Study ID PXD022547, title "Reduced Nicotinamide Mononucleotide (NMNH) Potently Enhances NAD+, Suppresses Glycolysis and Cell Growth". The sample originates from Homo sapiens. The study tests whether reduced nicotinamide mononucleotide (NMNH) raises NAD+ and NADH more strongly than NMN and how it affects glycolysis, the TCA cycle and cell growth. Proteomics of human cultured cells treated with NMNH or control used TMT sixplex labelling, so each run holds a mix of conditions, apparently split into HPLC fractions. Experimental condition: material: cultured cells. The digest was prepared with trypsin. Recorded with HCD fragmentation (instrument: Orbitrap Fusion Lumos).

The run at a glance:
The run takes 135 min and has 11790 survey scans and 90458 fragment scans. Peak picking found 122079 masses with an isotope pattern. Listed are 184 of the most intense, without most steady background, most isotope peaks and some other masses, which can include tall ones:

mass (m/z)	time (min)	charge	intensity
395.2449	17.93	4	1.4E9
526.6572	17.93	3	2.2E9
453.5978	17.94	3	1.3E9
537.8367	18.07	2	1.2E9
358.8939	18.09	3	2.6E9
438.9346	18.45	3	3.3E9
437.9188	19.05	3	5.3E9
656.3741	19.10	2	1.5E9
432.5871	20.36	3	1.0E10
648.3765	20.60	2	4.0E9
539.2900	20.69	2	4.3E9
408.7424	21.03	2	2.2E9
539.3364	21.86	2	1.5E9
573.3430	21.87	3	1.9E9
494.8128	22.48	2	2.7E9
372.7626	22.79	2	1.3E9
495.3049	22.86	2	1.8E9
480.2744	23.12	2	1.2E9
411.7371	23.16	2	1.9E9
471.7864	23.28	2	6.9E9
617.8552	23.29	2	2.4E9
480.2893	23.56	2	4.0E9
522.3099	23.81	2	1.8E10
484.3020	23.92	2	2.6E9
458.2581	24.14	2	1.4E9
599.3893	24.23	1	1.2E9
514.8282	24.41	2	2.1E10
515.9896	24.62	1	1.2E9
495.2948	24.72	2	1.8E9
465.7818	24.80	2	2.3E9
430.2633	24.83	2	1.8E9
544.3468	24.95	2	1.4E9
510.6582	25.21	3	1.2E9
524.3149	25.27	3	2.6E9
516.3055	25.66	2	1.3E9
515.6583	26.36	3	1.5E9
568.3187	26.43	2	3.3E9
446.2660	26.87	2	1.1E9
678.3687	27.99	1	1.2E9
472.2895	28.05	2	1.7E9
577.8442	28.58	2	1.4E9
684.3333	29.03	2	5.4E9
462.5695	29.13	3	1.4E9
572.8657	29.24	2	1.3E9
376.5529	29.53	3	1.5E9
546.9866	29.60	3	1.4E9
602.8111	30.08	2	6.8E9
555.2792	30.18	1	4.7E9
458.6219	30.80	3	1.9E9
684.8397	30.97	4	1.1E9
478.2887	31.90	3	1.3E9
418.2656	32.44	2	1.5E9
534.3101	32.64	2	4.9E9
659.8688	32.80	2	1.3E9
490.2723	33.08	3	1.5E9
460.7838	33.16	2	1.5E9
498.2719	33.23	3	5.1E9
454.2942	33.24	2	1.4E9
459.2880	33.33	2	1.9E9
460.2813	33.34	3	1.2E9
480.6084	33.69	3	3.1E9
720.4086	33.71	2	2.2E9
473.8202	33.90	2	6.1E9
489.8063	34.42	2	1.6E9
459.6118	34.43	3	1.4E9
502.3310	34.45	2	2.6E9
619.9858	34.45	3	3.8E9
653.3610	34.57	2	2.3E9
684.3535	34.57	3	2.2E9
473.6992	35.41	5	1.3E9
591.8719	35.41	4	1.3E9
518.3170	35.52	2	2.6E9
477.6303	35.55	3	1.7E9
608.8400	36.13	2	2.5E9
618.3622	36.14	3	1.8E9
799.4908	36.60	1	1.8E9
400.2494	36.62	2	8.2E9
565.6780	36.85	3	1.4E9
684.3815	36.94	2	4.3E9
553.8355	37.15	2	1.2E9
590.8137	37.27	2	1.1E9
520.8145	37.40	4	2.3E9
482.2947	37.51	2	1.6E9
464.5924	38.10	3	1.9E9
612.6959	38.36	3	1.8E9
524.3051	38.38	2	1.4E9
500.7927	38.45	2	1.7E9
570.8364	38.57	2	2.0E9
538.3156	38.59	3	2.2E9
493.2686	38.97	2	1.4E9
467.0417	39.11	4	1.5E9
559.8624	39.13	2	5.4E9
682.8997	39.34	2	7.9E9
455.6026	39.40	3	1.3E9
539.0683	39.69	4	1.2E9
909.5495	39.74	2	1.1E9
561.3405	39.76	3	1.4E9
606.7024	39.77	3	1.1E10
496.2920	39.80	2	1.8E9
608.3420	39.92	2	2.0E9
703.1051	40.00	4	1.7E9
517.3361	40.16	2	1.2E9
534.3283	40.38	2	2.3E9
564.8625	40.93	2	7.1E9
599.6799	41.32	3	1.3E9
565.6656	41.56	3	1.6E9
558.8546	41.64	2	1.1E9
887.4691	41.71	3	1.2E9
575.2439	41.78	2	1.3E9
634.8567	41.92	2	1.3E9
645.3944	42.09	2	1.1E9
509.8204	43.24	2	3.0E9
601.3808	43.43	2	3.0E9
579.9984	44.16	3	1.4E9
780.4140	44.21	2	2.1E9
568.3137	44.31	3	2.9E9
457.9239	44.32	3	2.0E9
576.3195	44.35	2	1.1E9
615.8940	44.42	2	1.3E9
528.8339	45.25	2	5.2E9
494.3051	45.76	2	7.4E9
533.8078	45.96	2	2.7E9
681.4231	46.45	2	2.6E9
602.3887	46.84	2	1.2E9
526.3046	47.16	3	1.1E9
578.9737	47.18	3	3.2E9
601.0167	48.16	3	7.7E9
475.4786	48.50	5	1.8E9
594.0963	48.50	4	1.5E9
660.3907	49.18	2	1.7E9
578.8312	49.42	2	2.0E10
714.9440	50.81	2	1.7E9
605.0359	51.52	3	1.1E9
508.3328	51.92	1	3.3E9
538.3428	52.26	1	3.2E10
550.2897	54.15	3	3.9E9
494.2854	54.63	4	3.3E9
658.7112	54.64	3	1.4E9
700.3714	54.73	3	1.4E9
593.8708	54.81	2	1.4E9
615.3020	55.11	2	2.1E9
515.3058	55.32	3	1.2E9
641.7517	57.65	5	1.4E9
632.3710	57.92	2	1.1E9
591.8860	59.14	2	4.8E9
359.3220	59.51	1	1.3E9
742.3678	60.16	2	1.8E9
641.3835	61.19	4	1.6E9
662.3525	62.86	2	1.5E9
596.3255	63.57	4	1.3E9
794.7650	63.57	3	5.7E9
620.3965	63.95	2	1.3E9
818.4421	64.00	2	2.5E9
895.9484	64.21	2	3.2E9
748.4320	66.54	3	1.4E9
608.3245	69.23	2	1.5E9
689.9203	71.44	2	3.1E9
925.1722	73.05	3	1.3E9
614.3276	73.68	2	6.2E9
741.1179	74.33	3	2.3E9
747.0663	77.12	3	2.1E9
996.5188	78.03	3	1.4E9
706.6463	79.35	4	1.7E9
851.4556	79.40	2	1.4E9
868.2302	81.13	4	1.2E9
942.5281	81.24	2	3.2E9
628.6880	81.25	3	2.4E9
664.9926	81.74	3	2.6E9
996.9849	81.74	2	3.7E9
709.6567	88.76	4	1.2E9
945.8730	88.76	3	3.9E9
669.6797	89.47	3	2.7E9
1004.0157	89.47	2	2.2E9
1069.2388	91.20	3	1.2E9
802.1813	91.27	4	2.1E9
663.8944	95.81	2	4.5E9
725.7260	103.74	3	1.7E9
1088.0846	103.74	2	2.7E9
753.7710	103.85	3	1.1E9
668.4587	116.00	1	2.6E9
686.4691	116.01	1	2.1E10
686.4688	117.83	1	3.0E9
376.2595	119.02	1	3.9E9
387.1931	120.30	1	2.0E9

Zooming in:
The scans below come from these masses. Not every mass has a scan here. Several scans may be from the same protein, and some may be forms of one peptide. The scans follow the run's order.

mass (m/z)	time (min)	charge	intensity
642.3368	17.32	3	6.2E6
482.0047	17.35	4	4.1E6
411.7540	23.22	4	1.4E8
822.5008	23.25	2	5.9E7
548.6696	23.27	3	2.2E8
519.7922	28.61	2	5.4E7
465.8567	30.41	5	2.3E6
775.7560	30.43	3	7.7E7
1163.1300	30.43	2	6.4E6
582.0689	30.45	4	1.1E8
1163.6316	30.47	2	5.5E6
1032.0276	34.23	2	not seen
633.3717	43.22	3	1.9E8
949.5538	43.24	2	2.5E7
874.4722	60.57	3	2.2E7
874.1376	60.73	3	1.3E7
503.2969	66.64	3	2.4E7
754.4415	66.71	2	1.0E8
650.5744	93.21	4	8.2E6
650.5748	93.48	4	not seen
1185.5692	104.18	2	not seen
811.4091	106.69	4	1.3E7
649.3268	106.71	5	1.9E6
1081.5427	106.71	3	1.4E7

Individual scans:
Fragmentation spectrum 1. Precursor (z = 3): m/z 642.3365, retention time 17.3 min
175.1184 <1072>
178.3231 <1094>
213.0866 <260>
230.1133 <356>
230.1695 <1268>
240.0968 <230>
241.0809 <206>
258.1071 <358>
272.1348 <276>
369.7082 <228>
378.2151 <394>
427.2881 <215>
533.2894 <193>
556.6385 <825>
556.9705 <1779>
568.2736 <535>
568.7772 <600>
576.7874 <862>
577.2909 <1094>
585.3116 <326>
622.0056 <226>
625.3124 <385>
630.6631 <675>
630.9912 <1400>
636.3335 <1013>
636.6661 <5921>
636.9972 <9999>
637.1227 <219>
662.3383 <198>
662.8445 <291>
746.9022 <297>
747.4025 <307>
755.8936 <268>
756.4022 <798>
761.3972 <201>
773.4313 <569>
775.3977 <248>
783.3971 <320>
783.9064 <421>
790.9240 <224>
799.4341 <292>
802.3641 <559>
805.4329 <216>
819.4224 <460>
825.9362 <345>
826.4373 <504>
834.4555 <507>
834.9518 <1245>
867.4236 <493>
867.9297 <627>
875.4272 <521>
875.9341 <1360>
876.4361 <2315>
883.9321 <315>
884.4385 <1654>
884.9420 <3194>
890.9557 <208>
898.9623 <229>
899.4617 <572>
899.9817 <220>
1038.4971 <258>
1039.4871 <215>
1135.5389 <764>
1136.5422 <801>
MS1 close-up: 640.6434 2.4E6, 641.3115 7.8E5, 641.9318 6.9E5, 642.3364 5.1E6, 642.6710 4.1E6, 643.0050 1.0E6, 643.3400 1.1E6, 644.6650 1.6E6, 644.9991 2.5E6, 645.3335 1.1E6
What each peak is: precursor-NH3+++ isotope (636.9972); precursor-NH3+++ (636.6661); b(14)++ isotope (876.4361); b(14)++ (875.9341); tag ion (230.1695); y(10)++ isotope (577.2909); y(1)+ (175.1184); precursor-H2O+++ (636.3335); y(10)++ (576.7874); y(13)+++ (556.6385); y(10)-NH3+ isotope (1136.5422); b(5)-NH3+ (756.4022); y(10)-NH3+ (1135.5389); b(14)-NH3++ isotope (867.9297); b(5)+ (773.4313); y(7)+ (802.3641); y(5)-NH3+ (568.2736); y(13)++ (834.4555); y(13)-NH3++ isotope (826.4373); b(14)-NH3++ (867.4236); b(5)-H2O++ (378.2151); b(2)+ (258.1071); a(2)+ (230.1133); y(13)-NH3++ (825.9362); y(5)+ (585.3116); b(12)++ (783.3971); y(11)-NH3++ isotope (747.4025); y(11)-NH3++ (746.9022); b(10)-NH3++ isotope (662.8445); y(2)-NH3+ (272.1348); y(9)-NH3+ (1038.4971); b(2)-H2O+ (240.0968); y(14)++ (898.9623); b(2)-NH3+ (241.0809); b(10)-NH3++ (662.3383)
Best hit: QEASK[+229.1629]PPRGC[+57.0215]PQANR
Probability: 99%

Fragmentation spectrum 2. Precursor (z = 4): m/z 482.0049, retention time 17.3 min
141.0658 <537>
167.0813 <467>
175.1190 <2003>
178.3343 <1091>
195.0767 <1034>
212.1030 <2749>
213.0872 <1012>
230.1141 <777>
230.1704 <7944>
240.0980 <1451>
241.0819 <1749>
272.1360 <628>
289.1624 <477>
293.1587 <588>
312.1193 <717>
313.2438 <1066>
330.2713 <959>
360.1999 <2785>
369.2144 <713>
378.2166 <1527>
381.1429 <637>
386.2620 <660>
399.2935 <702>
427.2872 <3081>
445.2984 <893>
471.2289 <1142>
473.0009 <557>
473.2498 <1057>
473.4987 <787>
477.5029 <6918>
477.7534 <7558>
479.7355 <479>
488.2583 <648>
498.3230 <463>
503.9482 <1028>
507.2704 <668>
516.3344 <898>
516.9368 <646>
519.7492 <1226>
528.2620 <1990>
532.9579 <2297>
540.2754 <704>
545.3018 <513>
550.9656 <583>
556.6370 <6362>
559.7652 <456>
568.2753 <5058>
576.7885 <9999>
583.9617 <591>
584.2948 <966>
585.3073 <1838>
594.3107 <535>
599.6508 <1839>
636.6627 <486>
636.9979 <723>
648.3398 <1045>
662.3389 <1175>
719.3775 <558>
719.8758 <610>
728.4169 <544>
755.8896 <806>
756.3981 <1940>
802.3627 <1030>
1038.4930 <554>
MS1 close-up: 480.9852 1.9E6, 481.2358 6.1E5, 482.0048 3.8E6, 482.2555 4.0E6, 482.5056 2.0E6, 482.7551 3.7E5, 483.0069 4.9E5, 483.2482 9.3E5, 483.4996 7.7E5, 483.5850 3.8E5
The same neutral mass as scan 1, at another charge and at about the same time. The peaks in common include that scan's y(1)+, y(5)+, y(7)+, y(10)++ and y(13)+++.
What each peak is: y(10)++ (576.7885); tag ion (230.1704); precursor-NH3++++ (477.7534); precursor-H2O++++ (477.5029); y(13)+++ (556.6370); internal-SK[+229.1629]-H2O (427.2872); y(3)+ (360.1999); y(12)+++ (532.9579); y(1)+ (175.1190); y(9)++ (528.2620); y(14)+++ (599.6508); y(5)+ (585.3073); b(2)-NH3+ (241.0819); b(5)-H2O++ (378.2166); b(2)-H2O+ (240.0980); y(9)-NH3++ (519.7492); b(10)-NH3++ (662.3389); y(4)-NH3+ (471.2289); y(7)+ (802.3627); y(11)+++ (503.9482); b(14)+++ (584.2948); internal-ASK[+229.1629] (516.3344); internal-SK[+229.1629] (445.2984); a(2)+ (230.1141); b(3)-NH3+ (312.1193); y(4)+ (488.2583); y(2)-NH3+ (272.1360); b(11)++ isotope (719.8758); y(5)++ (293.1587); b(11)++ (719.3775); y(9)-NH3+ (1038.4930); y(8)++ (479.7355); y(2)+ (289.1624); internal-ASK[+229.1629]-H2O (498.3230)
Best hit: QEASK[+229.1629]PPRGC[+57.0215]PQANR
Probability: 99%

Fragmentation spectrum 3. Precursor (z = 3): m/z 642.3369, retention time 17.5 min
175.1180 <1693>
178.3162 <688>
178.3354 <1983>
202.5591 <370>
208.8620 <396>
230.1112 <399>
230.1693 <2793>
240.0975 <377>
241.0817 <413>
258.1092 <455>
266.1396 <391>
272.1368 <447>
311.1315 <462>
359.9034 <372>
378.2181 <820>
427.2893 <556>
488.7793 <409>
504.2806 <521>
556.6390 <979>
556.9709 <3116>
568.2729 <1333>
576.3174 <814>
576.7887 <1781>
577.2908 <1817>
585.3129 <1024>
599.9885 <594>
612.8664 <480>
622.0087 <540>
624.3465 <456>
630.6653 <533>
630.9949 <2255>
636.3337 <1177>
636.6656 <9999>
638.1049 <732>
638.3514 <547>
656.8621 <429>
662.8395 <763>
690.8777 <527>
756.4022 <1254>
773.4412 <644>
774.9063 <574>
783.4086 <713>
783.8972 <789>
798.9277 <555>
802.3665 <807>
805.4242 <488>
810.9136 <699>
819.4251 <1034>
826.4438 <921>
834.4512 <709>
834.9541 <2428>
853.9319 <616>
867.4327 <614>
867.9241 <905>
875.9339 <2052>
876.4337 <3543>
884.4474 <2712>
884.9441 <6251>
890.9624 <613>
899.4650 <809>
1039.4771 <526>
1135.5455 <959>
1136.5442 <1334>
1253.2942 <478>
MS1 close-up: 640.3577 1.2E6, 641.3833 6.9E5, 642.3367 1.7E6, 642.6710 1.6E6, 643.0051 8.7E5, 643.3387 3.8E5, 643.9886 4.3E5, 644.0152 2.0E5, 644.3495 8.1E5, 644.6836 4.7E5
Same precursor as scan 1 and at about the same time. Recurring here: that scan's b(12)++, b(14)++, y(1)+, y(5)+, y(7)+, y(10)++, y(13)++ and y(13)+++.
What each peak is: precursor-NH3+++ (636.6656); b(14)++ isotope (876.4337); tag ion (230.1693); b(14)++ (875.9339); y(10)++ isotope (577.2908); y(10)++ (576.7887); y(1)+ (175.1180); y(10)-NH3+ isotope (1136.5442); b(5)-NH3+ (756.4022); precursor-H2O+++ (636.3337); y(5)+ (585.3129); y(13)+++ (556.6390); y(10)-NH3+ (1135.5455); b(5)-H2O++ (378.2181); y(7)+ (802.3665); b(12)++ (783.4086); y(13)++ (834.4512); b(5)+ (773.4412); b(14)-NH3++ (867.4327); b(12)-NH3++ (774.9063); y(12)++ (798.9277); b(3)-H2O+ (311.1315); b(2)+ (258.1092); y(2)-NH3+ (272.1368); b(2)-NH3+ (241.0817); a(2)+ (230.1112); b(2)-H2O+ (240.0975)
Best hit: QEASK[+229.1629]PPRGC[+57.0215]PQANR
Probability: 99%

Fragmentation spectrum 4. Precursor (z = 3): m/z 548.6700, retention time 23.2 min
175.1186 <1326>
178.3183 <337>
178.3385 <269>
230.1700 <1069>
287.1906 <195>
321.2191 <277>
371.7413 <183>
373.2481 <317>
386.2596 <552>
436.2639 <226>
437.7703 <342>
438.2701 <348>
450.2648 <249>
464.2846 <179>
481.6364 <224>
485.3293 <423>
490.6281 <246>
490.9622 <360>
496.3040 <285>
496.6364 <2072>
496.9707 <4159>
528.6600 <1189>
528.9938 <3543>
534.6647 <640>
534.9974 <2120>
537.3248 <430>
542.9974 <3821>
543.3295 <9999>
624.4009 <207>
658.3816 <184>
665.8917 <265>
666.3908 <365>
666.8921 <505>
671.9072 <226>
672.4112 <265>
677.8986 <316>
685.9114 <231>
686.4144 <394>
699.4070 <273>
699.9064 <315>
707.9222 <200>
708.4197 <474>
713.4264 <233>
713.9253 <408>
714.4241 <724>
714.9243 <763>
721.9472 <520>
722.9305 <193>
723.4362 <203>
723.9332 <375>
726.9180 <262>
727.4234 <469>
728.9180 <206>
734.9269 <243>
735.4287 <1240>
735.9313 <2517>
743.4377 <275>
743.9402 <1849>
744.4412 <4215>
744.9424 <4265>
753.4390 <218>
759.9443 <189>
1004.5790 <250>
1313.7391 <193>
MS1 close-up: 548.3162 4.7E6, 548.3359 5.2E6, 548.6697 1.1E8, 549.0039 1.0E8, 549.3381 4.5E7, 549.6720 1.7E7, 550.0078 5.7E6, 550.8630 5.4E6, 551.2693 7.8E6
What each peak is: precursor-NH3+++ (542.9974); y(1)+ (175.1186); tag ion (230.1700); b(2)+ (386.2596); b(3)+ (485.3293); y(5)++ isotope (438.2701); y(5)++ (437.7703); y(4)++ (373.2481); b(4)++ (321.2191); b(6)++ (450.2648); b(8)++ (685.9114); b(5)-NH3+ (753.4390); b(4)-NH3+ (624.4009); b(1)+ (287.1906)
Best hit: [+229.1629]-GVVREENK[+229.1629]VR
Probability: 90%

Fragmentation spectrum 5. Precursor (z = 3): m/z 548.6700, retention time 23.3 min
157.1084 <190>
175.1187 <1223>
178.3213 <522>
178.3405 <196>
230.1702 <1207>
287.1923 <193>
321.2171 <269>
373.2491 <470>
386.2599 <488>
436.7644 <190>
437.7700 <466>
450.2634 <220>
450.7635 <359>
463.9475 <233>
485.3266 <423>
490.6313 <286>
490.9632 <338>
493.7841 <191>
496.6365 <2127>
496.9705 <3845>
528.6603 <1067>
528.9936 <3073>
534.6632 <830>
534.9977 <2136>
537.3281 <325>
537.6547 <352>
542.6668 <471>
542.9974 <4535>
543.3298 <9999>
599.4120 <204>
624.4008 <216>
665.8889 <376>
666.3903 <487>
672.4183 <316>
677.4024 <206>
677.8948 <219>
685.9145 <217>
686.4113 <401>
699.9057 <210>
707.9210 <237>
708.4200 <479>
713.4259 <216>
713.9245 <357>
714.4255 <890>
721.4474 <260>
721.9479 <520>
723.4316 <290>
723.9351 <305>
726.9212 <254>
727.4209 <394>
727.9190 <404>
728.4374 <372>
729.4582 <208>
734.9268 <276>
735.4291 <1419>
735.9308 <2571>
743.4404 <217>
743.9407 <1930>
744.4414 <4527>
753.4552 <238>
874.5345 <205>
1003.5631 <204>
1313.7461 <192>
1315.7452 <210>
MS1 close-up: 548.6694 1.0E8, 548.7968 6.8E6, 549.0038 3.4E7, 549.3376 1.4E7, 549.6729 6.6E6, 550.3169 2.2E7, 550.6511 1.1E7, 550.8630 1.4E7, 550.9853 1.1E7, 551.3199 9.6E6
The same precursor as scan 4 and at about the same time. The peaks in common include scan 4's b(2)+, b(3)+, b(4)++, b(6)++, b(8)++, y(1)+, y(4)++ and y(5)++.
What each peak is: precursor-NH3+++ (542.9974); y(1)+ (175.1187); tag ion (230.1702); b(2)+ (386.2599); precursor-H2O+++ (542.6668); y(4)++ (373.2491); y(5)++ (437.7700); b(3)+ (485.3266); b(9)-NH3++ 2nd isotope (727.9190); b(9)-NH3++ isotope (727.4209); b(4)++ (321.2171); b(9)-NH3++ (726.9212); b(5)-NH3+ (753.4552); b(6)++ (450.2634); b(8)++ (685.9145); b(4)-NH3+ (624.4008); b(8)-NH3++ (677.4024); y(5)+ (874.5345); y(6)+ (1003.5631); b(1)+ (287.1923); y(6)-NH3++ (493.7841); y(1)-H2O+ (157.1084)
Best hit: [+229.1629]-GVVREENK[+229.1629]VR
Probability: 99%

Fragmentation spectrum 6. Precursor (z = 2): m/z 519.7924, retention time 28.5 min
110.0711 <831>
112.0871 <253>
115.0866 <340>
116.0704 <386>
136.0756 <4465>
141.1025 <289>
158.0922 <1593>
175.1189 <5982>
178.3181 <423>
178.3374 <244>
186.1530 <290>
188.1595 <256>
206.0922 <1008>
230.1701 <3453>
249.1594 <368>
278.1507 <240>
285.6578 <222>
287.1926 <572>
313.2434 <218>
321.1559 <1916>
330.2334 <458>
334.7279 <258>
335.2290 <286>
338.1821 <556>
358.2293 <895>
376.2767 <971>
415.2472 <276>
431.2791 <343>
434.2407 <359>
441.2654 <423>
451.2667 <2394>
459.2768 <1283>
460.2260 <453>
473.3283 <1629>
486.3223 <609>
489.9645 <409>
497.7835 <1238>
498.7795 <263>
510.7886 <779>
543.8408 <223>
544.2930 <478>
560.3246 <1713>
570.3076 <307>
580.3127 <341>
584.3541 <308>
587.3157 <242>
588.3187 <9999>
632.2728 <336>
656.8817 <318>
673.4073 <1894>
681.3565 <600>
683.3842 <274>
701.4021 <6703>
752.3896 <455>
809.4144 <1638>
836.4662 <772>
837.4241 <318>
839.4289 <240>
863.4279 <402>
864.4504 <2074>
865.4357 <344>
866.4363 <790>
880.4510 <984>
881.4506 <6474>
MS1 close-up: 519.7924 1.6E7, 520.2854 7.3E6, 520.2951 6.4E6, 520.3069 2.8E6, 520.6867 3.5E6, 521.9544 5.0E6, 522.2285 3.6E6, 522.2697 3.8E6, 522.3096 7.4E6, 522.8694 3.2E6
What each peak is: b(4)+ (588.3187); b(5)+ (701.4021); y(1)+ (175.1189); imm(Y) (136.0756); tag ion (230.1701); y(3)+ (451.2667); y(2)-NH3+ (321.1559); a(5)+ (673.4073); a(4)+ (560.3246); y(1)-NH3+ (158.0922); b(3)+ (459.2768); b(2)+ (358.2293); precursor-H2O++ (510.7886); y(5)+ (681.3565); b(1)+ (287.1926); y(2)+ (338.1821); a(2)+ (330.2334); y(6)+ (752.3896); b(3)-H2O+ (441.2654); y(3)-NH3+ (434.2407); a(3)+ (431.2791); y(4)+ (580.3127); b(4)-H2O+ (570.3076); imm(R-NH3) (112.0871)
Best hit: [+229.1629]-GATELYR
Probability: 99%

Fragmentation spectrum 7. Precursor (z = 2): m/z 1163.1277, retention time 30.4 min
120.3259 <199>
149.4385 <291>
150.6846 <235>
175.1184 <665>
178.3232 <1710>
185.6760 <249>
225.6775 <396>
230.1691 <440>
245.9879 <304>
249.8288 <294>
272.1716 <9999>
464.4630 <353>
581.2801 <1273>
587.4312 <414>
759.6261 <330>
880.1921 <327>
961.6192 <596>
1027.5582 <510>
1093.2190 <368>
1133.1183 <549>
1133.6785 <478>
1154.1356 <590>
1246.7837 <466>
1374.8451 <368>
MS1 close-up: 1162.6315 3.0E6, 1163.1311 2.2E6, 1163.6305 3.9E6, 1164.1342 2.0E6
What each peak is: y(2)+ (272.1716); y(5)+ (581.2801); y(1)+ (175.1184); b(5)+ (961.6192); precursor-H2O++ (1154.1356); b(16)++ (1027.5582); b(7)+ (1133.6785); b(8)+ (1246.7837); tag ion (230.1691); b(1)+ (587.4312); b(9)+ (1374.8451)
Best hit: [+229.1629]-K[+229.1629]SSTVATLQGTPDHGDPR
Probability: 90%

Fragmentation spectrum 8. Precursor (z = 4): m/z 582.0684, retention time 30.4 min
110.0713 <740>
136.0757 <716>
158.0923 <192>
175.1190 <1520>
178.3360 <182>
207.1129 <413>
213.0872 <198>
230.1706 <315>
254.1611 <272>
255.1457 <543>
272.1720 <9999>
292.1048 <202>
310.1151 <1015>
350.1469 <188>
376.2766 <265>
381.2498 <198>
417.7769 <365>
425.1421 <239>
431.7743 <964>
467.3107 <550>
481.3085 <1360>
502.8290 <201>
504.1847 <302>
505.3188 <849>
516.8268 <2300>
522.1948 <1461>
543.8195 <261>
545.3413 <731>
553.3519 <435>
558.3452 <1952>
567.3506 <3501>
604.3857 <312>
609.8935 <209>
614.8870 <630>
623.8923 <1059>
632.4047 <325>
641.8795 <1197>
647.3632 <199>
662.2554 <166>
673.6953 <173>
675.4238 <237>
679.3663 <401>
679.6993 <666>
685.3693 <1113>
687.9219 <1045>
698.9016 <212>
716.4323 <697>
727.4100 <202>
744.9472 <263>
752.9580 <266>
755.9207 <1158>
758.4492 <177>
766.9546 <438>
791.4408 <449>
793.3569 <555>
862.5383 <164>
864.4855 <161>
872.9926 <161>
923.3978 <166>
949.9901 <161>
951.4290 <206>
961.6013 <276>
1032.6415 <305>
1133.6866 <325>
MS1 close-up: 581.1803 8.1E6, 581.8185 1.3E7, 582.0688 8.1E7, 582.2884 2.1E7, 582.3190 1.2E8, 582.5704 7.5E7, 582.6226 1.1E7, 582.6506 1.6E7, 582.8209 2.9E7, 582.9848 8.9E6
Same neutral mass as scan 7, at another charge and at about the same time. Shared peaks include scan 7's b(5)+, b(7)+, y(1)+ and y(2)+.
What each peak is: y(2)+ (272.1720); b(7)++ (567.3506); b(6)++ (516.8268); b(7)-H2O++ (558.3452); y(1)+ (175.1190); internal-PDHGD (522.1948); b(5)++ (481.3085); b(16)+++ (685.3693); b(8)++ (623.8923); b(9)++ (687.9219); internal-DHG (310.1151); b(4)++ (431.7743); imm(H) (110.0713); b(10)++ (716.4323); b(8)-H2O++ (614.8870); y(7)+ (793.3569); y(2)-NH3+ (255.1457); b(11)++ (766.9546); b(7)+ (1133.6866); tag ion (230.1706); b(6)+ (1032.6415); b(5)+ (961.6013); y(2)-H2O+ (254.1611); internal-DHGD (425.1421); y(9)+ (951.4290); internal-PD (213.0872); b(3)++ (381.2498); y(1)-NH3+ (158.0923); internal-PDH (350.1469); b(11)-NH3++ (758.4492); b(4)+ (862.5383); b(13)++ (872.9926); b(13)-NH3++ (864.4855)
Best hit: [+229.1629]-K[+229.1629]SSTVATLQGTPDHGDPR
Probability: 99%

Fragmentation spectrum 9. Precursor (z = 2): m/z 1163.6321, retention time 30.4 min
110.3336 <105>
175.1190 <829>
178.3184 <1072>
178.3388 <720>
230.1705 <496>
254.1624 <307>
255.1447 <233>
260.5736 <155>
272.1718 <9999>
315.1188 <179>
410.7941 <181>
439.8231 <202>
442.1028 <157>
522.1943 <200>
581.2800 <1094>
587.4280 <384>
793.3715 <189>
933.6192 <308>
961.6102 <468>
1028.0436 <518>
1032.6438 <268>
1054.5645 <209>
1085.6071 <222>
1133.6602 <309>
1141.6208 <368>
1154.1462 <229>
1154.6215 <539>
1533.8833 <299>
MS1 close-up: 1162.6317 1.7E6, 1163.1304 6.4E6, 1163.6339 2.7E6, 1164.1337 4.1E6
What each peak is: y(2)+ (272.1718); y(5)+ (581.2800); y(1)+ (175.1190); precursor-NH3++ (1154.6215); tag ion (230.1705); b(5)+ (961.6102); b(1)+ (587.4280); a(5)+ (933.6192); y(2)-H2O+ (254.1624); b(6)+ (1032.6438); y(2)-NH3+ (255.1447); internal-PDHGD (522.1943)
Best hit: [+229.1629]-K[+229.1629]SSTVATLQGTPDHGDPR at M+1
Probability: 85%
Alternatives: another sequence or form (prob. 15%)

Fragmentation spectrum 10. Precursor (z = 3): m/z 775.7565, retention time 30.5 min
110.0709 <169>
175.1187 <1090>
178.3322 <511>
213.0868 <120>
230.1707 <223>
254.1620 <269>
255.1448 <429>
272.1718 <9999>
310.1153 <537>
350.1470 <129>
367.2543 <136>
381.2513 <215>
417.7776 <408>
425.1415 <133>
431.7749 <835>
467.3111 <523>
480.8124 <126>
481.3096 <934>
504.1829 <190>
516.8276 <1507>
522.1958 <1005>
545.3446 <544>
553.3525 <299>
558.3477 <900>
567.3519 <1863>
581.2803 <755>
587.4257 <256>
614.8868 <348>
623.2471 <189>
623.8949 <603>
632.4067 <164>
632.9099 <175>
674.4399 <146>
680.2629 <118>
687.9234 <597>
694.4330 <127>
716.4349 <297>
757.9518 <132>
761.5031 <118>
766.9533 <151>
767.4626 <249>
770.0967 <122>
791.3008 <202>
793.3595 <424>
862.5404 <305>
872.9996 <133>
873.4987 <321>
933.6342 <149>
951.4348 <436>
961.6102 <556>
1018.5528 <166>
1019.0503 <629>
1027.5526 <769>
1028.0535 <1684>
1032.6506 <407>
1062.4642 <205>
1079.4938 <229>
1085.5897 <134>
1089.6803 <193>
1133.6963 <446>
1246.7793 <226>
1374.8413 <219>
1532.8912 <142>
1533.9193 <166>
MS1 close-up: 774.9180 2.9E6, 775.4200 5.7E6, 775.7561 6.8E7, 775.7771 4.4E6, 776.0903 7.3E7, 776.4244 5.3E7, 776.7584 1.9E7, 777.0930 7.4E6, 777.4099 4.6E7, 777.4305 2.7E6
Same neutral mass as scan 8, in a different charge state and at about the same time. Recurring here: that scan's b(9)++, b(10)++, b(11)++, b(13)++, y(1)+, y(2)+, y(7)+ and y(9)+.
What each peak is: y(2)+ (272.1718); b(7)++ (567.3519); b(16)++ isotope (1028.0535); b(6)++ (516.8276); y(1)+ (175.1187); internal-PDHGD (522.1958); b(5)++ (481.3096); b(7)-H2O++ (558.3477); b(4)++ (431.7749); b(16)++ (1027.5526); y(5)+ (581.2803); b(8)++ (623.8949); b(9)++ (687.9234); b(5)+ (961.6102); internal-DHG (310.1153); b(7)+ (1133.6963); y(9)+ (951.4348); y(2)-NH3+ (255.1448); y(7)+ (793.3595); b(6)+ (1032.6506); b(8)-H2O++ (614.8868); b(4)+ (862.5404); b(10)++ (716.4349); y(2)-H2O+ (254.1620); b(1)+ (587.4257); y(10)+ (1079.4938); b(8)+ (1246.7793); tag ion (230.1707); b(9)+ (1374.8413); b(3)++ (381.2513); y(10)-NH3+ (1062.4642); imm(H) (110.0709); b(16)-H2O++ (1018.5528); b(11)++ (766.9533); internal-DHGD (425.1415); b(13)++ (872.9996); b(11)-H2O++ (757.9518); internal-PDH (350.1470); internal-PD (213.0868)
Best hit: [+229.1629]-K[+229.1629]SSTVATLQGTPDHGDPR
Probability: 99%

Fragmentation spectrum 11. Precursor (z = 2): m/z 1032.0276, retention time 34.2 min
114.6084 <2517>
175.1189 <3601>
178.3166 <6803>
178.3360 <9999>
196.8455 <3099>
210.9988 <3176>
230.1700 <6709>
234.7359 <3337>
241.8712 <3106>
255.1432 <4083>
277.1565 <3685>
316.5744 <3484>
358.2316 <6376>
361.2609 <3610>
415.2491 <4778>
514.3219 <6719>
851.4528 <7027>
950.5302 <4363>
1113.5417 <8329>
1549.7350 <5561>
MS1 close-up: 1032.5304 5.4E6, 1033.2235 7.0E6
What each peak is: y(10)+ (1113.5417); b(6)+ (851.4528); b(3)+ (514.3219); tag ion (230.1700); b(1)+ (358.2316); y(14)+ (1549.7350); b(2)+ (415.2491); b(7)+ (950.5302); y(2)-NH3+ (255.1432); y(1)+ (175.1189)
Best hit: [+229.1629]-QGVSYSVHAYTGQPSPR
Probability: 90%

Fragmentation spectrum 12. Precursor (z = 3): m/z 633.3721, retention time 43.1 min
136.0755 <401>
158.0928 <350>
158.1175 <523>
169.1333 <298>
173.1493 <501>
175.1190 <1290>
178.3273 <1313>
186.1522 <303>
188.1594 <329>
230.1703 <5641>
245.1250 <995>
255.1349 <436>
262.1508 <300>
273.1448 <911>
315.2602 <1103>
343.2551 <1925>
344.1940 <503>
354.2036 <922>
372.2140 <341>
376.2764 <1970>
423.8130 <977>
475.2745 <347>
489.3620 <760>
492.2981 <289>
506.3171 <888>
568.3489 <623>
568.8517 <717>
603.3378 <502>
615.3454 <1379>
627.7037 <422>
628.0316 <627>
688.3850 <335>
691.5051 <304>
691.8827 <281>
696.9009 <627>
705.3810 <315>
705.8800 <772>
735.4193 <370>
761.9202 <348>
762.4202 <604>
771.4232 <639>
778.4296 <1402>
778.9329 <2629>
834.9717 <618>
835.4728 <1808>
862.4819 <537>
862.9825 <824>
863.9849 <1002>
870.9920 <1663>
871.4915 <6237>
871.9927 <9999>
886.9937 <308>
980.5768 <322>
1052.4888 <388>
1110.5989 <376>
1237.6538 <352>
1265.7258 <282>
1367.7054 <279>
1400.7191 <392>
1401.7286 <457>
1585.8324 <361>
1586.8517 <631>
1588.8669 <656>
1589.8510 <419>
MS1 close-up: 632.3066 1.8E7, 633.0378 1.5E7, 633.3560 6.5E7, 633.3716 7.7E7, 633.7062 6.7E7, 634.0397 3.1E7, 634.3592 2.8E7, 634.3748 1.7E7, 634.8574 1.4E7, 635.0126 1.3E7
What each peak is: tag ion (230.1703); y(8)++ isotope (778.9329); y(1)+ (376.2764); b(1)+ (343.2551); y(8)++ (778.4296); a(1)+ (315.2602); y(3)++ (423.8130); b(2)+ (506.3171); y(2)+ (489.3620); y(5)++ isotope (568.8517); y(7)++ (696.9009); y(5)++ (568.3489); b(8)++ isotope (762.4202); precursor-NH3+++ (627.7037); imm(Y) (136.0755); b(6)+ (1052.4888); b(8)++ (761.9202); y(7)-NH3++ (688.3850); b(7)++ (705.3810)
Best hit: [+229.1629]-LYQEC[+57.0215]EK[+229.1629]LK[+229.1629]
Probability: 99%

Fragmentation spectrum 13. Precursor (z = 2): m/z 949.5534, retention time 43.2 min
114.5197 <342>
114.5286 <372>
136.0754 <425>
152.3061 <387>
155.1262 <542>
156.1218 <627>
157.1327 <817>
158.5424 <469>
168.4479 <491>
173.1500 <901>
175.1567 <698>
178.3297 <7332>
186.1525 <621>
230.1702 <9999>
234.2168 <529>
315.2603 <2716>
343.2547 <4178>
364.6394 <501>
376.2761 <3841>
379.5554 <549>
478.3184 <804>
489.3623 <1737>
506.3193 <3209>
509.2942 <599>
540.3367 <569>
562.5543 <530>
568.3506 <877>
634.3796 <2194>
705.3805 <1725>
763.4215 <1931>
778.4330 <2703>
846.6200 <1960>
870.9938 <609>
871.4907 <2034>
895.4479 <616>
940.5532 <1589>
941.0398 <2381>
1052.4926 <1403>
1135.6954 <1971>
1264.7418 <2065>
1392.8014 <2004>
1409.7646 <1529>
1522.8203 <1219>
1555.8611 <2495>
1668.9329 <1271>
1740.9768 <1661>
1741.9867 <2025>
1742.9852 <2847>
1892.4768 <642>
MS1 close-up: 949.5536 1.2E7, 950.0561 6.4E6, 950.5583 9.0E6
The same neutral mass as scan 12, in a different charge state and at about the same time. Recurring here: scan 12's b(1)+, b(2)+, b(6)+, b(7)++, y(1)+, y(2)+, y(5)++ and y(8)++.
What each peak is: tag ion (230.1702); b(1)+ (343.2547); y(1)+ (376.2761); b(2)+ (506.3193); a(1)+ (315.2603); y(8)++ (778.4330); y(8)+ (1555.8611); precursor-NH3++ (941.0398); b(3)+ (634.3796); y(6)+ (1264.7418); y(7)+ (1392.8014); y(5)+ (1135.6954); y(3)+ (846.6200); b(4)+ (763.4215); y(2)+ (489.3623); b(7)++ (705.3805); precursor-H2O++ (940.5532); b(7)+ (1409.7646); b(6)+ (1052.4926); y(5)++ (568.3506); a(2)+ (478.3184); imm(Y) (136.0754)
Best hit: [+229.1629]-LYQEC[+57.0215]EK[+229.1629]LK[+229.1629]
Probability: 99%

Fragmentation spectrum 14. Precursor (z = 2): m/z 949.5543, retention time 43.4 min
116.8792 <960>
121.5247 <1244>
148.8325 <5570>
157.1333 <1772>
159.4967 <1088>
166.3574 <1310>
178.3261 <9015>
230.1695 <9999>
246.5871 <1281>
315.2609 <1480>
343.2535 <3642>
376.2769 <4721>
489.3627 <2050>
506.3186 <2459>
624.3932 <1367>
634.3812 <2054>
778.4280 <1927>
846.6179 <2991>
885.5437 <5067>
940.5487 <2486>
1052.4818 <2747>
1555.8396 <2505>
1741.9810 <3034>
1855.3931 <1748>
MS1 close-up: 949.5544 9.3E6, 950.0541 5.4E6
Same neutral mass as scan 12, at another charge and at about the same time. Shared peaks include that scan's b(1)+, b(2)+, b(6)+, y(1)+, y(2)+ and y(8)++.
What each peak is: tag ion (230.1695); y(1)+ (376.2769); b(1)+ (343.2535); y(3)+ (846.6179); b(6)+ (1052.4818); y(8)+ (1555.8396); precursor-H2O++ (940.5487); b(2)+ (506.3186); b(3)+ (634.3812); y(2)+ (489.3627); y(8)++ (778.4280); a(1)+ (315.2609)
Best hit: [+229.1629]-LYQEC[+57.0215]EK[+229.1629]LK[+229.1629]
Probability: 99%

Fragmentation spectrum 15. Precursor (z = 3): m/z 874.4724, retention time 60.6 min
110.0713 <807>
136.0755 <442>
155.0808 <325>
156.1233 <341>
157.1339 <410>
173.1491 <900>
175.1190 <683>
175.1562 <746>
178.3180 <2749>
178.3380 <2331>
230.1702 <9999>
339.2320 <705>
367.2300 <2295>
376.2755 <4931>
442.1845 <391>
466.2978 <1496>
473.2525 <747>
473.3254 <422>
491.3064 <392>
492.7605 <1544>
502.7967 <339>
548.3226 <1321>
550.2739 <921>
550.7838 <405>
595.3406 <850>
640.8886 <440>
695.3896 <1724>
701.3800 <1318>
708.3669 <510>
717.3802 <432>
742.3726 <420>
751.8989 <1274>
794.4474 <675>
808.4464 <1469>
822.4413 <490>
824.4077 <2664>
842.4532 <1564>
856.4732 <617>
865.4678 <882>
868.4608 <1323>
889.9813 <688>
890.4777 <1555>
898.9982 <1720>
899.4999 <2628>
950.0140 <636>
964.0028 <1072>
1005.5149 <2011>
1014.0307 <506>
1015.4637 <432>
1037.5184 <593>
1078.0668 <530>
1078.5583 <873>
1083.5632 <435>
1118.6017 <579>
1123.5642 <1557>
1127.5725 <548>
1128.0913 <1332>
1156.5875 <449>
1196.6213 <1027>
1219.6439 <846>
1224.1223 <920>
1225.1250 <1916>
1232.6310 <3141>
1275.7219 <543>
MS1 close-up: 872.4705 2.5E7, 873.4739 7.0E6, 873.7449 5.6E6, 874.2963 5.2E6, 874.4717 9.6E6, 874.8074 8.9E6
What each peak is: tag ion (230.1702); y(1)+ (376.2755); b(5)+ (824.4077); y(11)++ isotope (899.4999); b(1)+ (367.2300); y(6)+ (1005.5149); y(4)+ (695.3896); y(11)++ (898.9982); y(5)+ (842.4532); y(11)-NH3++ (890.4777); b(2)+ (466.2978); b(10)++ (808.4464); precursor-NH3+++ (868.4608); y(3)+ (548.3226); b(8)++ (701.3800); b(9)++ (751.8989); b(3)+ (595.3406); y(8)+ (1219.6439); imm(H) (110.0713); a(1)+ (339.2320); b(11)++ (889.9813); y(7)+ (1118.6017); y(15)++ (1127.5725); y(14)++ (1078.0668); imm(Y) (136.0755); y(2)+ (491.3064)
Best hit: [+229.1629]-HVENDGYK[+229.1629]TIYFFGDK[+229.1629] at M+1
Probability: 99%

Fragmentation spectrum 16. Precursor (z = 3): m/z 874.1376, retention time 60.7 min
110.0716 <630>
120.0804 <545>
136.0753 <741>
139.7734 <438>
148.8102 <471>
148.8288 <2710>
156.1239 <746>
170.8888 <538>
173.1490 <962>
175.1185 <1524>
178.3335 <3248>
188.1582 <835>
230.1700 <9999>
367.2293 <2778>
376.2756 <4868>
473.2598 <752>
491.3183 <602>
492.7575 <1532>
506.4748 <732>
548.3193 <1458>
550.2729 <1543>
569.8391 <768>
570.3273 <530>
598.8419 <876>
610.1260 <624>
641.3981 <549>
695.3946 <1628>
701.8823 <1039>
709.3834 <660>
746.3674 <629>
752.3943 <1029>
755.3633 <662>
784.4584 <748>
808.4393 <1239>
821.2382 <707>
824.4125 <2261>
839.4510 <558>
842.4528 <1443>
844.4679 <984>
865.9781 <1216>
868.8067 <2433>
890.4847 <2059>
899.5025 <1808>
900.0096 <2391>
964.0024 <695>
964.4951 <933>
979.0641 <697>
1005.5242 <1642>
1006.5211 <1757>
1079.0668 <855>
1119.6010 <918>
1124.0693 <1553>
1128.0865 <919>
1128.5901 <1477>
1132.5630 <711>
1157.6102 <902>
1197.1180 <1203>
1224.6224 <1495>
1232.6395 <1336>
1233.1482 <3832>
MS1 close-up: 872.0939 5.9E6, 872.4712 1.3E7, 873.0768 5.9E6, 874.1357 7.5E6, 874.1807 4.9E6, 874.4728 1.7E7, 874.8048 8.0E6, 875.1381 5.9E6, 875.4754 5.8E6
What each peak is: tag ion (230.1700); y(1)+ (376.2756); b(1)+ (367.2293); b(5)+ (824.4125); y(11)-NH3++ (890.4847); y(6)+ isotope (1006.5211); y(6)+ (1005.5242); y(4)+ (695.3946); y(3)+ (548.3193); y(5)+ (842.4528); b(10)++ (808.4393); imm(Y) (136.0753); b(4)+ (709.3834); imm(H) (110.0716); imm(F) (120.0804)
Best hit: [+229.1629]-HVENDGYK[+229.1629]TIYFFGDK[+229.1629]
Probability: 99%

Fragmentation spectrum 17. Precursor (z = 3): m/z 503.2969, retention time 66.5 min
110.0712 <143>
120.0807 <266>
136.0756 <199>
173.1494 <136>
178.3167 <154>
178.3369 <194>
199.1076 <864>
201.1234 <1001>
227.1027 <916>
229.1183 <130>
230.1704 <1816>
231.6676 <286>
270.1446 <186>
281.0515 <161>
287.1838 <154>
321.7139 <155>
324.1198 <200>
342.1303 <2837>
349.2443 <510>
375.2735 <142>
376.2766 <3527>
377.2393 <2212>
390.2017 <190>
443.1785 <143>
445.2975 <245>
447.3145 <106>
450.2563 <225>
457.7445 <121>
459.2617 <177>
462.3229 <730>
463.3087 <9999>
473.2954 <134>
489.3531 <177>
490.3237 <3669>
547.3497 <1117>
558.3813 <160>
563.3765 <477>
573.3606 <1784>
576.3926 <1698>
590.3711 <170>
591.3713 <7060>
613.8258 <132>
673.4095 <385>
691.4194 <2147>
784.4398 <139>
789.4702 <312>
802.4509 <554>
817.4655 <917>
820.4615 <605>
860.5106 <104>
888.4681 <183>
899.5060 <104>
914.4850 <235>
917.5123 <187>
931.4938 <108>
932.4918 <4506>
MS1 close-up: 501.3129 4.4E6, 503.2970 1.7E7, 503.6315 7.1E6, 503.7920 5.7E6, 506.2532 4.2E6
What each peak is: y(2)+ (463.3087); b(3)+ (591.3713); b(6)+ (932.4918); b(2)+ (490.3237); y(1)+ (376.2766); internal-PED (342.1303); b(1)+ (377.2393); y(4)+ (691.4194); tag ion (230.1704); b(3)-H2O+ (573.3606); y(3)+ (576.3926); internal-LS (201.1234); b(5)+ (817.4655); internal-PE (227.1027); internal-TP (199.1076); y(5)+ (820.4615); y(5)-H2O+ (802.4509); a(1)+ (349.2443); a(3)+ (563.3765); y(4)-H2O+ (673.4095); a(5)+ (789.4702); imm(F) (120.0807); y(2)-H2O+ (445.2975); b(6)-H2O+ (914.4850); y(6)-H2O++ (450.2563); internal-PED-H2O (324.1198); y(6)+ (917.5123); y(6)++ (459.2617); y(3)-H2O+ (558.3813); internal-TPED (443.1785); internal-DL (229.1183); y(6)-H2O+ (899.5060)
Best hit: [+229.1629]-FITPEDLSK[+229.1629]
Probability: 99%

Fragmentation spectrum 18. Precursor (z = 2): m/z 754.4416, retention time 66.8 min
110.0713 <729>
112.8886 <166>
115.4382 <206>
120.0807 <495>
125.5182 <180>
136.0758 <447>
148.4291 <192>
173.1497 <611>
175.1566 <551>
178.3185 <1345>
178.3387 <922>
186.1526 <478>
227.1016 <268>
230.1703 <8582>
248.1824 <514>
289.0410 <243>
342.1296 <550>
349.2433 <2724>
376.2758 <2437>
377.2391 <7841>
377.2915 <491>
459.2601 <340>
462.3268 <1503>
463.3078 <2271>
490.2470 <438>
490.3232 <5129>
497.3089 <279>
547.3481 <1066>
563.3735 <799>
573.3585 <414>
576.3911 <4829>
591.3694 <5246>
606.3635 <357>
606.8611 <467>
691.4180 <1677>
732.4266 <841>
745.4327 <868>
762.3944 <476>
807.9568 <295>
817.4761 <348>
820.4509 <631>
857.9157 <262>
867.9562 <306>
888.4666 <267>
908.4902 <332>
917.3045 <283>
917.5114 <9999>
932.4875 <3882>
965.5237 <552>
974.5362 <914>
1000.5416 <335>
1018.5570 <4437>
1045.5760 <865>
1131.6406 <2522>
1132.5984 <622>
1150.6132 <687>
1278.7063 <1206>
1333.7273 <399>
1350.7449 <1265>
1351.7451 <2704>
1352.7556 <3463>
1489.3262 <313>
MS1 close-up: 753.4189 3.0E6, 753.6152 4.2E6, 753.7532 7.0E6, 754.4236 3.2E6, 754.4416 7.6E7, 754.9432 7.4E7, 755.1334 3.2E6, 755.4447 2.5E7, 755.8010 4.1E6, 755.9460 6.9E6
The same neutral mass as scan 17, at another charge and at about the same time. Recurring here: scan 17's b(6)+, y(1)+, y(2)+, y(3)+, y(4)+, y(5)+, y(6)+ and y(6)++.
What each peak is: y(6)+ (917.5114); tag ion (230.1703); b(1)+ (377.2391); b(3)+ (591.3694); b(2)+ (490.3232); y(3)+ (576.3911); y(7)+ (1018.5570); b(6)+ (932.4875); a(1)+ (349.2433); y(8)+ (1131.6406); y(1)+ (376.2758); y(2)+ (463.3078); y(4)+ (691.4180); a(2)+ (462.3268); precursor-H2O++ (745.4327); b(7)+ (1045.5760); a(3)+ (563.3735); y(5)+ (820.4509); b(8)+ (1132.5984); internal-PED (342.1296); imm(F) (120.0807); b(3)-H2O+ (573.3585); y(6)++ (459.2601); y(7)-H2O+ (1000.5416); internal-PE (227.1016)
Best hit: [+229.1629]-FITPEDLSK[+229.1629]
Probability: 99%

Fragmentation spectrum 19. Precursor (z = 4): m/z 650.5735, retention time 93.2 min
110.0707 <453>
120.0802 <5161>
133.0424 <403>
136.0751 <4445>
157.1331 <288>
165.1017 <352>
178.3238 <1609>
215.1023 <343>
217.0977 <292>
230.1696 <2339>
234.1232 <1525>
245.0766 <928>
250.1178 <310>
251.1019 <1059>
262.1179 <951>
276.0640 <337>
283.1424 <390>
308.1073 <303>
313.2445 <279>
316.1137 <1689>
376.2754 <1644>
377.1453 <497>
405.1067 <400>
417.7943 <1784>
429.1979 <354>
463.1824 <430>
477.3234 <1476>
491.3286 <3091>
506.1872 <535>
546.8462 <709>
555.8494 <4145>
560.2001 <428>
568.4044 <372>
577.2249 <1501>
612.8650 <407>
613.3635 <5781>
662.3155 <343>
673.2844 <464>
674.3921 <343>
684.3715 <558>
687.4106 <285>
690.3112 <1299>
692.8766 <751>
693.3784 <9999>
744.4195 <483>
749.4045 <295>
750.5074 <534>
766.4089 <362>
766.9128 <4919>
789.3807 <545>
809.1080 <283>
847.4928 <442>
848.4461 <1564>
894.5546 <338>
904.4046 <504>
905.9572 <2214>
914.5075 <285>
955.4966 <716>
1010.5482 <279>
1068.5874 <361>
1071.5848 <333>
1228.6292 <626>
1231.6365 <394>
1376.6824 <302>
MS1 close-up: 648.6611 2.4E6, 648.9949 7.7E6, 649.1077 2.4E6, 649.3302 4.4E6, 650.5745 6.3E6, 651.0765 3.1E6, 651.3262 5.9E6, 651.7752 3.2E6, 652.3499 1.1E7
What each peak is: y(7)++ (693.3784); y(6)++ (613.3635); imm(F) (120.0802); y(8)++ (766.9128); imm(Y) (136.0751); y(5)++ (555.8494); y(4)++ (491.3286); tag ion (230.1696); y(10)++ (905.9572); y(3)++ (417.7943); internal-DEA (316.1137); y(1)+ (376.2754); y(9)++ (848.4461); a(2)+ (234.1232); b(5)+ (577.2249); y(2)+ (477.3234); b(6)+ (690.3112); b(2)+ (262.1179); internal-DE (245.0766); y(11)++ (955.4966); y(5)-H2O++ (546.8462); y(7)-H2O++ (684.3715); b(7)+ (789.3807); b(4)+ (506.1872); b(8)+ (904.4046); b(3)+ (377.1453); b(6)-NH3+ (673.2844); internal-FDEA (463.1824); b(5)-NH3+ (560.2001); imm(C(cam)) (133.0424); internal-C[+57.0215]DE (405.1067); internal-DEAL (429.1979); internal-VD (215.1023); a(6)+ (662.3155); internal-C[+57.0215]D (276.0640); internal-FC[+57.0215] (308.1073); internal-DEFK[+229.1629] (749.4045)
Best hit: NFDEALVDYFC[+57.0215]DEFK[+229.1629]TK[+229.1629]
Probability: 99%

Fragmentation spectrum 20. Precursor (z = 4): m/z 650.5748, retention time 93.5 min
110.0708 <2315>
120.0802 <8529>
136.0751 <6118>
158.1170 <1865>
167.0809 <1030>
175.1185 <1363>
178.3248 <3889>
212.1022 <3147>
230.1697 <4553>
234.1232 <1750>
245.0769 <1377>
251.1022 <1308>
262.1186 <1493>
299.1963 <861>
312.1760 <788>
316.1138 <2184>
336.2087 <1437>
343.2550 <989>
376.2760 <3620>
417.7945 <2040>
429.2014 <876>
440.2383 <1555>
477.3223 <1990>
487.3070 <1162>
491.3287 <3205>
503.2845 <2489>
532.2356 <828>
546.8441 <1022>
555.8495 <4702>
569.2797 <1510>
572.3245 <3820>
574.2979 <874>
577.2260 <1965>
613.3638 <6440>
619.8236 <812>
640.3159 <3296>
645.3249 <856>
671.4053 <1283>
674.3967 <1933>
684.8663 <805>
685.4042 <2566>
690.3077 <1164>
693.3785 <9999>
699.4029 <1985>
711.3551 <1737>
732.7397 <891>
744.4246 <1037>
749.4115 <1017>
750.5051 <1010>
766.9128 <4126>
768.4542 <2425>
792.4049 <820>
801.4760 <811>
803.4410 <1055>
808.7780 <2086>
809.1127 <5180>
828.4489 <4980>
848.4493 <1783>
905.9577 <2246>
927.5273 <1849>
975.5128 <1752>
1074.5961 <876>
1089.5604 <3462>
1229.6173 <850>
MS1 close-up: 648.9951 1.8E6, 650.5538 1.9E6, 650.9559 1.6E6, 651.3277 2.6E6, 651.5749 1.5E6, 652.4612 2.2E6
Same precursor as scan 19 and at about the same time. The peaks in common include that scan's y(3)++, y(4)++, y(5)++, y(6)++, y(7)++, y(8)++, y(9)++ and y(10)++.
What each peak is: y(7)++ (693.3785); imm(F) (120.0802); y(6)++ (613.3638); imm(Y) (136.0751); y(5)++ (555.8495); tag ion (230.1697); y(8)++ (766.9128); y(1)+ (376.2760); y(4)++ (491.3287); y(10)++ (905.9577); internal-DEA (316.1138); y(3)++ (417.7945); y(2)+ (477.3223); b(5)+ (577.2260); y(9)++ (848.4493); a(2)+ (234.1232); b(2)+ (262.1186); internal-DE (245.0769); b(6)+ (690.3077); y(5)-H2O++ (546.8441); internal-DEAL (429.2014); y(7)-NH3++ (684.8663)
Best hit: NFDEALVDYFC[+57.0215]DEFK[+229.1629]TK[+229.1629]
Probability: 99%

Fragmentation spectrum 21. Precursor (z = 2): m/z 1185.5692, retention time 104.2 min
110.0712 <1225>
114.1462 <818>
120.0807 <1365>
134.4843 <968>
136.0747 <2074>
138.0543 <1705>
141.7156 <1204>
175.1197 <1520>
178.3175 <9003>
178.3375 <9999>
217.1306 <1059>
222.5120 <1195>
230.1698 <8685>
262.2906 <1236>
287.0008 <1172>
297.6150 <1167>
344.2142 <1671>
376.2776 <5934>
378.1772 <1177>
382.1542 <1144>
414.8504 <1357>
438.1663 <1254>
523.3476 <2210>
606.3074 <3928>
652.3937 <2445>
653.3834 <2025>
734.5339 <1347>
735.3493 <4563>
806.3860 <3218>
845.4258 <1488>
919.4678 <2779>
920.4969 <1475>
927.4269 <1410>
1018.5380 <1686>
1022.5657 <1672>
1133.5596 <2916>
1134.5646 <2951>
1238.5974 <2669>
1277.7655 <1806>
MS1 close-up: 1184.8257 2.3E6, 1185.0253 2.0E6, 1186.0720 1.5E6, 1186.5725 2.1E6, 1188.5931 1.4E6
What each peak is: tag ion (230.1698); y(1)+ (376.2776); b(4)+ (735.3493); b(3)+ (606.3074); b(5)+ (806.3860); b(8)+ isotope (1134.5646); b(8)+ (1133.5596); b(6)+ (919.4678); y(3)+ (652.3937); y(2)+ (523.3476); imm(Y) (136.0747); b(7)+ (1018.5380); b(1)+ (344.2142); y(5)+ (927.4269); imm(F) (120.0807)
Best hit: [+229.1629]-NFDEALVDYFC[+57.0215]DEFK[+229.1629]
Probability: 99%

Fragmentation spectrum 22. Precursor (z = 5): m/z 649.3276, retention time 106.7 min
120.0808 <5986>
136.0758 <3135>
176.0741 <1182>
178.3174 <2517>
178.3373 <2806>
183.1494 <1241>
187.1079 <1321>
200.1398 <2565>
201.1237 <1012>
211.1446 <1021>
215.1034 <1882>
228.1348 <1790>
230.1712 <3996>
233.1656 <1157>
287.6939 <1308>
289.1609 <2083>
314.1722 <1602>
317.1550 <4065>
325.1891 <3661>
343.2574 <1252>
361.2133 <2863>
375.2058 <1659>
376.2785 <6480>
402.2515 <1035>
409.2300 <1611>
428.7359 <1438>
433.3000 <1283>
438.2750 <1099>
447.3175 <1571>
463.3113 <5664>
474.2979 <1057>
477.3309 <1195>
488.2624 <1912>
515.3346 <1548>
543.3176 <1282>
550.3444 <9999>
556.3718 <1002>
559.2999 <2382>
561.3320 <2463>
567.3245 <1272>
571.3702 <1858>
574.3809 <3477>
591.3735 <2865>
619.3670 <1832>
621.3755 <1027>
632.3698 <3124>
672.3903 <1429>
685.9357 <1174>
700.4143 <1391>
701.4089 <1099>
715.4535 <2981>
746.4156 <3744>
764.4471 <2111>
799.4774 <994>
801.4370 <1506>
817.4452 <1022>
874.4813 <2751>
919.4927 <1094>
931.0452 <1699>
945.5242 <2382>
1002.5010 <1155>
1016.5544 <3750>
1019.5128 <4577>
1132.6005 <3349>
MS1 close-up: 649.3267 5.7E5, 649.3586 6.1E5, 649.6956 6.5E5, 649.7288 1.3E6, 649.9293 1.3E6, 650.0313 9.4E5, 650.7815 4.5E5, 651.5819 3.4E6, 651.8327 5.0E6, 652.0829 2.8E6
What each peak is: y(3)+ (550.3444); y(1)+ (376.2785); imm(F) (120.0808); y(2)+ (463.3113); b(8)+ (1019.5128); tag ion (230.1712); b(5)+ (746.4156); internal-PLN (325.1891); b(9)+ (1132.6005); b(4)+ (632.3698); b(3)+ (561.3320); y(5)+ (764.4471); y(7)-NH3++ (488.2624); b(3)-H2O+ (543.3176); b(1)+ (343.2574); internal-LPLN (438.2750); b(2)+ (474.2979); b(6)+ (817.4452)
Best hit: [+229.1629]-LMSANASDLPLNIEC[+57.0215]FMNDLDVSSK[+229.1629]
Probability: 99%

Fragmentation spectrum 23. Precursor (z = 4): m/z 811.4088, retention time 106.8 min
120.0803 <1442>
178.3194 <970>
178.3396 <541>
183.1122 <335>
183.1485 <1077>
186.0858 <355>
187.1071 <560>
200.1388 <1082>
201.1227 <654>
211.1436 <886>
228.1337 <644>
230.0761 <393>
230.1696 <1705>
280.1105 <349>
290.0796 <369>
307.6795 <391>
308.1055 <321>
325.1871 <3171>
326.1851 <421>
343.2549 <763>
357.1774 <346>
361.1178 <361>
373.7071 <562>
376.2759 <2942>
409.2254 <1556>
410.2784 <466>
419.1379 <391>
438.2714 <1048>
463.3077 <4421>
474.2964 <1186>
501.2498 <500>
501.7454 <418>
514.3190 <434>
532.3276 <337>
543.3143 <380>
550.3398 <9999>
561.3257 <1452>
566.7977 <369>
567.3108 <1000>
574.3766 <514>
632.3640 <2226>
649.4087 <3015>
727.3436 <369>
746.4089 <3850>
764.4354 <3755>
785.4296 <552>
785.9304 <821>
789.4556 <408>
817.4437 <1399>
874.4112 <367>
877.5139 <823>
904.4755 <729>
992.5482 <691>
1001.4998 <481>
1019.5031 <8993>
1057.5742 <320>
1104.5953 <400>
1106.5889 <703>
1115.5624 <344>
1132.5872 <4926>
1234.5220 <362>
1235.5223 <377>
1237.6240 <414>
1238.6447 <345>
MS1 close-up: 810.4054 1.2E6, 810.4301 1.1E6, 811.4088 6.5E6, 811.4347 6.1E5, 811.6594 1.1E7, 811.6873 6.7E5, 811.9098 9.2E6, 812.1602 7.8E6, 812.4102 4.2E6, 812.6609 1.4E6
The same neutral mass as scan 22, at another charge and at about the same time. The peaks in common include scan 22's b(5)+, b(6)+, b(8)+, b(9)+, y(1)+, y(2)+, y(3)+ and y(5)+.
What each peak is: y(3)+ (550.3398); b(8)+ (1019.5031); b(9)+ (1132.5872); y(2)+ (463.3077); b(5)+ (746.4089); y(5)+ (764.4354); internal-PLN (325.1871); y(4)+ (649.4087); y(1)+ (376.2759); b(4)+ (632.3640); tag ion (230.1696); b(3)+ (561.3257); imm(F) (120.0803); b(6)+ (817.4437); b(2)+ (474.2964); internal-LN-CO (200.1388); internal-LP-CO (183.1485); internal-LPLN (438.2714); internal-PLNIE (567.3108); internal-LP (211.1436); y(6)+ (877.5139); b(1)+ (343.2549); b(7)+ (904.4755); y(8)+ (1106.5889); y(7)+ (992.5482); internal-LN (228.1337); internal-VS (187.1071); b(8)-H2O+ (1001.4998); y(9)+ (1237.6240); a(9)+ (1104.5953); internal-ND (230.0761); b(3)-H2O+ (543.3143); internal-EC[+57.0215] (290.0796); internal-PLNIEC[+57.0215] (727.3436); internal-MND (361.1178); internal-AN (186.0858); internal-C[+57.0215]F-CO (280.1105); internal-NIE (357.1774); b(9)-NH3+ (1115.5624); y(3)-H2O+ (532.3276); internal-C[+57.0215]F (308.1055)
Best hit: [+229.1629]-LMSANASDLPLNIEC[+57.0215]FMNDLDVSSK[+229.1629]
Probability: 99%

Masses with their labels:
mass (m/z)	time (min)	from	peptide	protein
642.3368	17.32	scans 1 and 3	QEASK[+229.1629]PPRGC[+57.0215]PQANR	MISP
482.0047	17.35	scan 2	QEASK[+229.1629]PPRGC[+57.0215]PQANR	MISP
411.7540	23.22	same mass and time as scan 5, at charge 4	[+229.1629]-GVVREENK[+229.1629]VR	MISP
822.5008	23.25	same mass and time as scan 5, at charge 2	[+229.1629]-GVVREENK[+229.1629]VR	MISP
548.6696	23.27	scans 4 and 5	[+229.1629]-GVVREENK[+229.1629]VR	MISP
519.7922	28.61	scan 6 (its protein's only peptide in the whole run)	[+229.1629]-GATELYR	HS2ST1 (rests on one peptide)
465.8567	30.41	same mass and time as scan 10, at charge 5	[+229.1629]-K[+229.1629]SSTVATLQGTPDHGDPR	MISP
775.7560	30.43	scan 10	[+229.1629]-K[+229.1629]SSTVATLQGTPDHGDPR	MISP
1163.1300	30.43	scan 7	[+229.1629]-K[+229.1629]SSTVATLQGTPDHGDPR	MISP
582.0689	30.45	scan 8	[+229.1629]-K[+229.1629]SSTVATLQGTPDHGDPR	MISP
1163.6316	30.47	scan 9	[+229.1629]-K[+229.1629]SSTVATLQGTPDHGDPR at M+1	MISP
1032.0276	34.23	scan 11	[+229.1629]-QGVSYSVHAYTGQPSPR	MISP
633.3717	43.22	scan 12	[+229.1629]-LYQEC[+57.0215]EK[+229.1629]LK[+229.1629]	HSPA4L (or a close relative)
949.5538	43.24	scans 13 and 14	[+229.1629]-LYQEC[+57.0215]EK[+229.1629]LK[+229.1629]	HSPA4L (or a close relative)
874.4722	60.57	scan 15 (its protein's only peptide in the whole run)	[+229.1629]-HVENDGYK[+229.1629]TIYFFGDK[+229.1629] at M+1	PMM2 (rests on one peptide)
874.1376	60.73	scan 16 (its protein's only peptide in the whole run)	[+229.1629]-HVENDGYK[+229.1629]TIYFFGDK[+229.1629]	PMM2 (rests on one peptide)
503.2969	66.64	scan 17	[+229.1629]-FITPEDLSK[+229.1629]	HSPA4L
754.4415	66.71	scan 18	[+229.1629]-FITPEDLSK[+229.1629]	HSPA4L
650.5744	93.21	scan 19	NFDEALVDYFC[+57.0215]DEFK[+229.1629]TK[+229.1629]	HSPA4L
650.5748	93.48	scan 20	NFDEALVDYFC[+57.0215]DEFK[+229.1629]TK[+229.1629]	HSPA4L
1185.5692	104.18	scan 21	[+229.1629]-NFDEALVDYFC[+57.0215]DEFK[+229.1629]	HSPA4L
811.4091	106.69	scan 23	[+229.1629]-LMSANASDLPLNIEC[+57.0215]FMNDLDVSSK[+229.1629]	HSPA4L
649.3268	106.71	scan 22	[+229.1629]-LMSANASDLPLNIEC[+57.0215]FMNDLDVSSK[+229.1629]	HSPA4L
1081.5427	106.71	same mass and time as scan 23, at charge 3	[+229.1629]-LMSANASDLPLNIEC[+57.0215]FMNDLDVSSK[+229.1629]	HSPA4L

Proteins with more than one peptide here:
- Scans 1, 2, 3, 4, 5, 7, 8, 9, 10 and 11: 4 peptides of Mitotic interactor and substrate of PLK1 (MISP, Q8IVT2). These scans cover residues 64-80, 154-171, 253-262 and 482-496 of its 679 residues.
- Scans 12, 13, 14, 17, 18, 19, 20, 21, 22 and 23: 5 peptides of Heat shock 70 kDa protein 4L (HSPA4L, O95757). These scans cover residues 235-251, 266-274, 276-300 and 642-650 of its 839 residues. 1 of the peptides could also come from a close relative.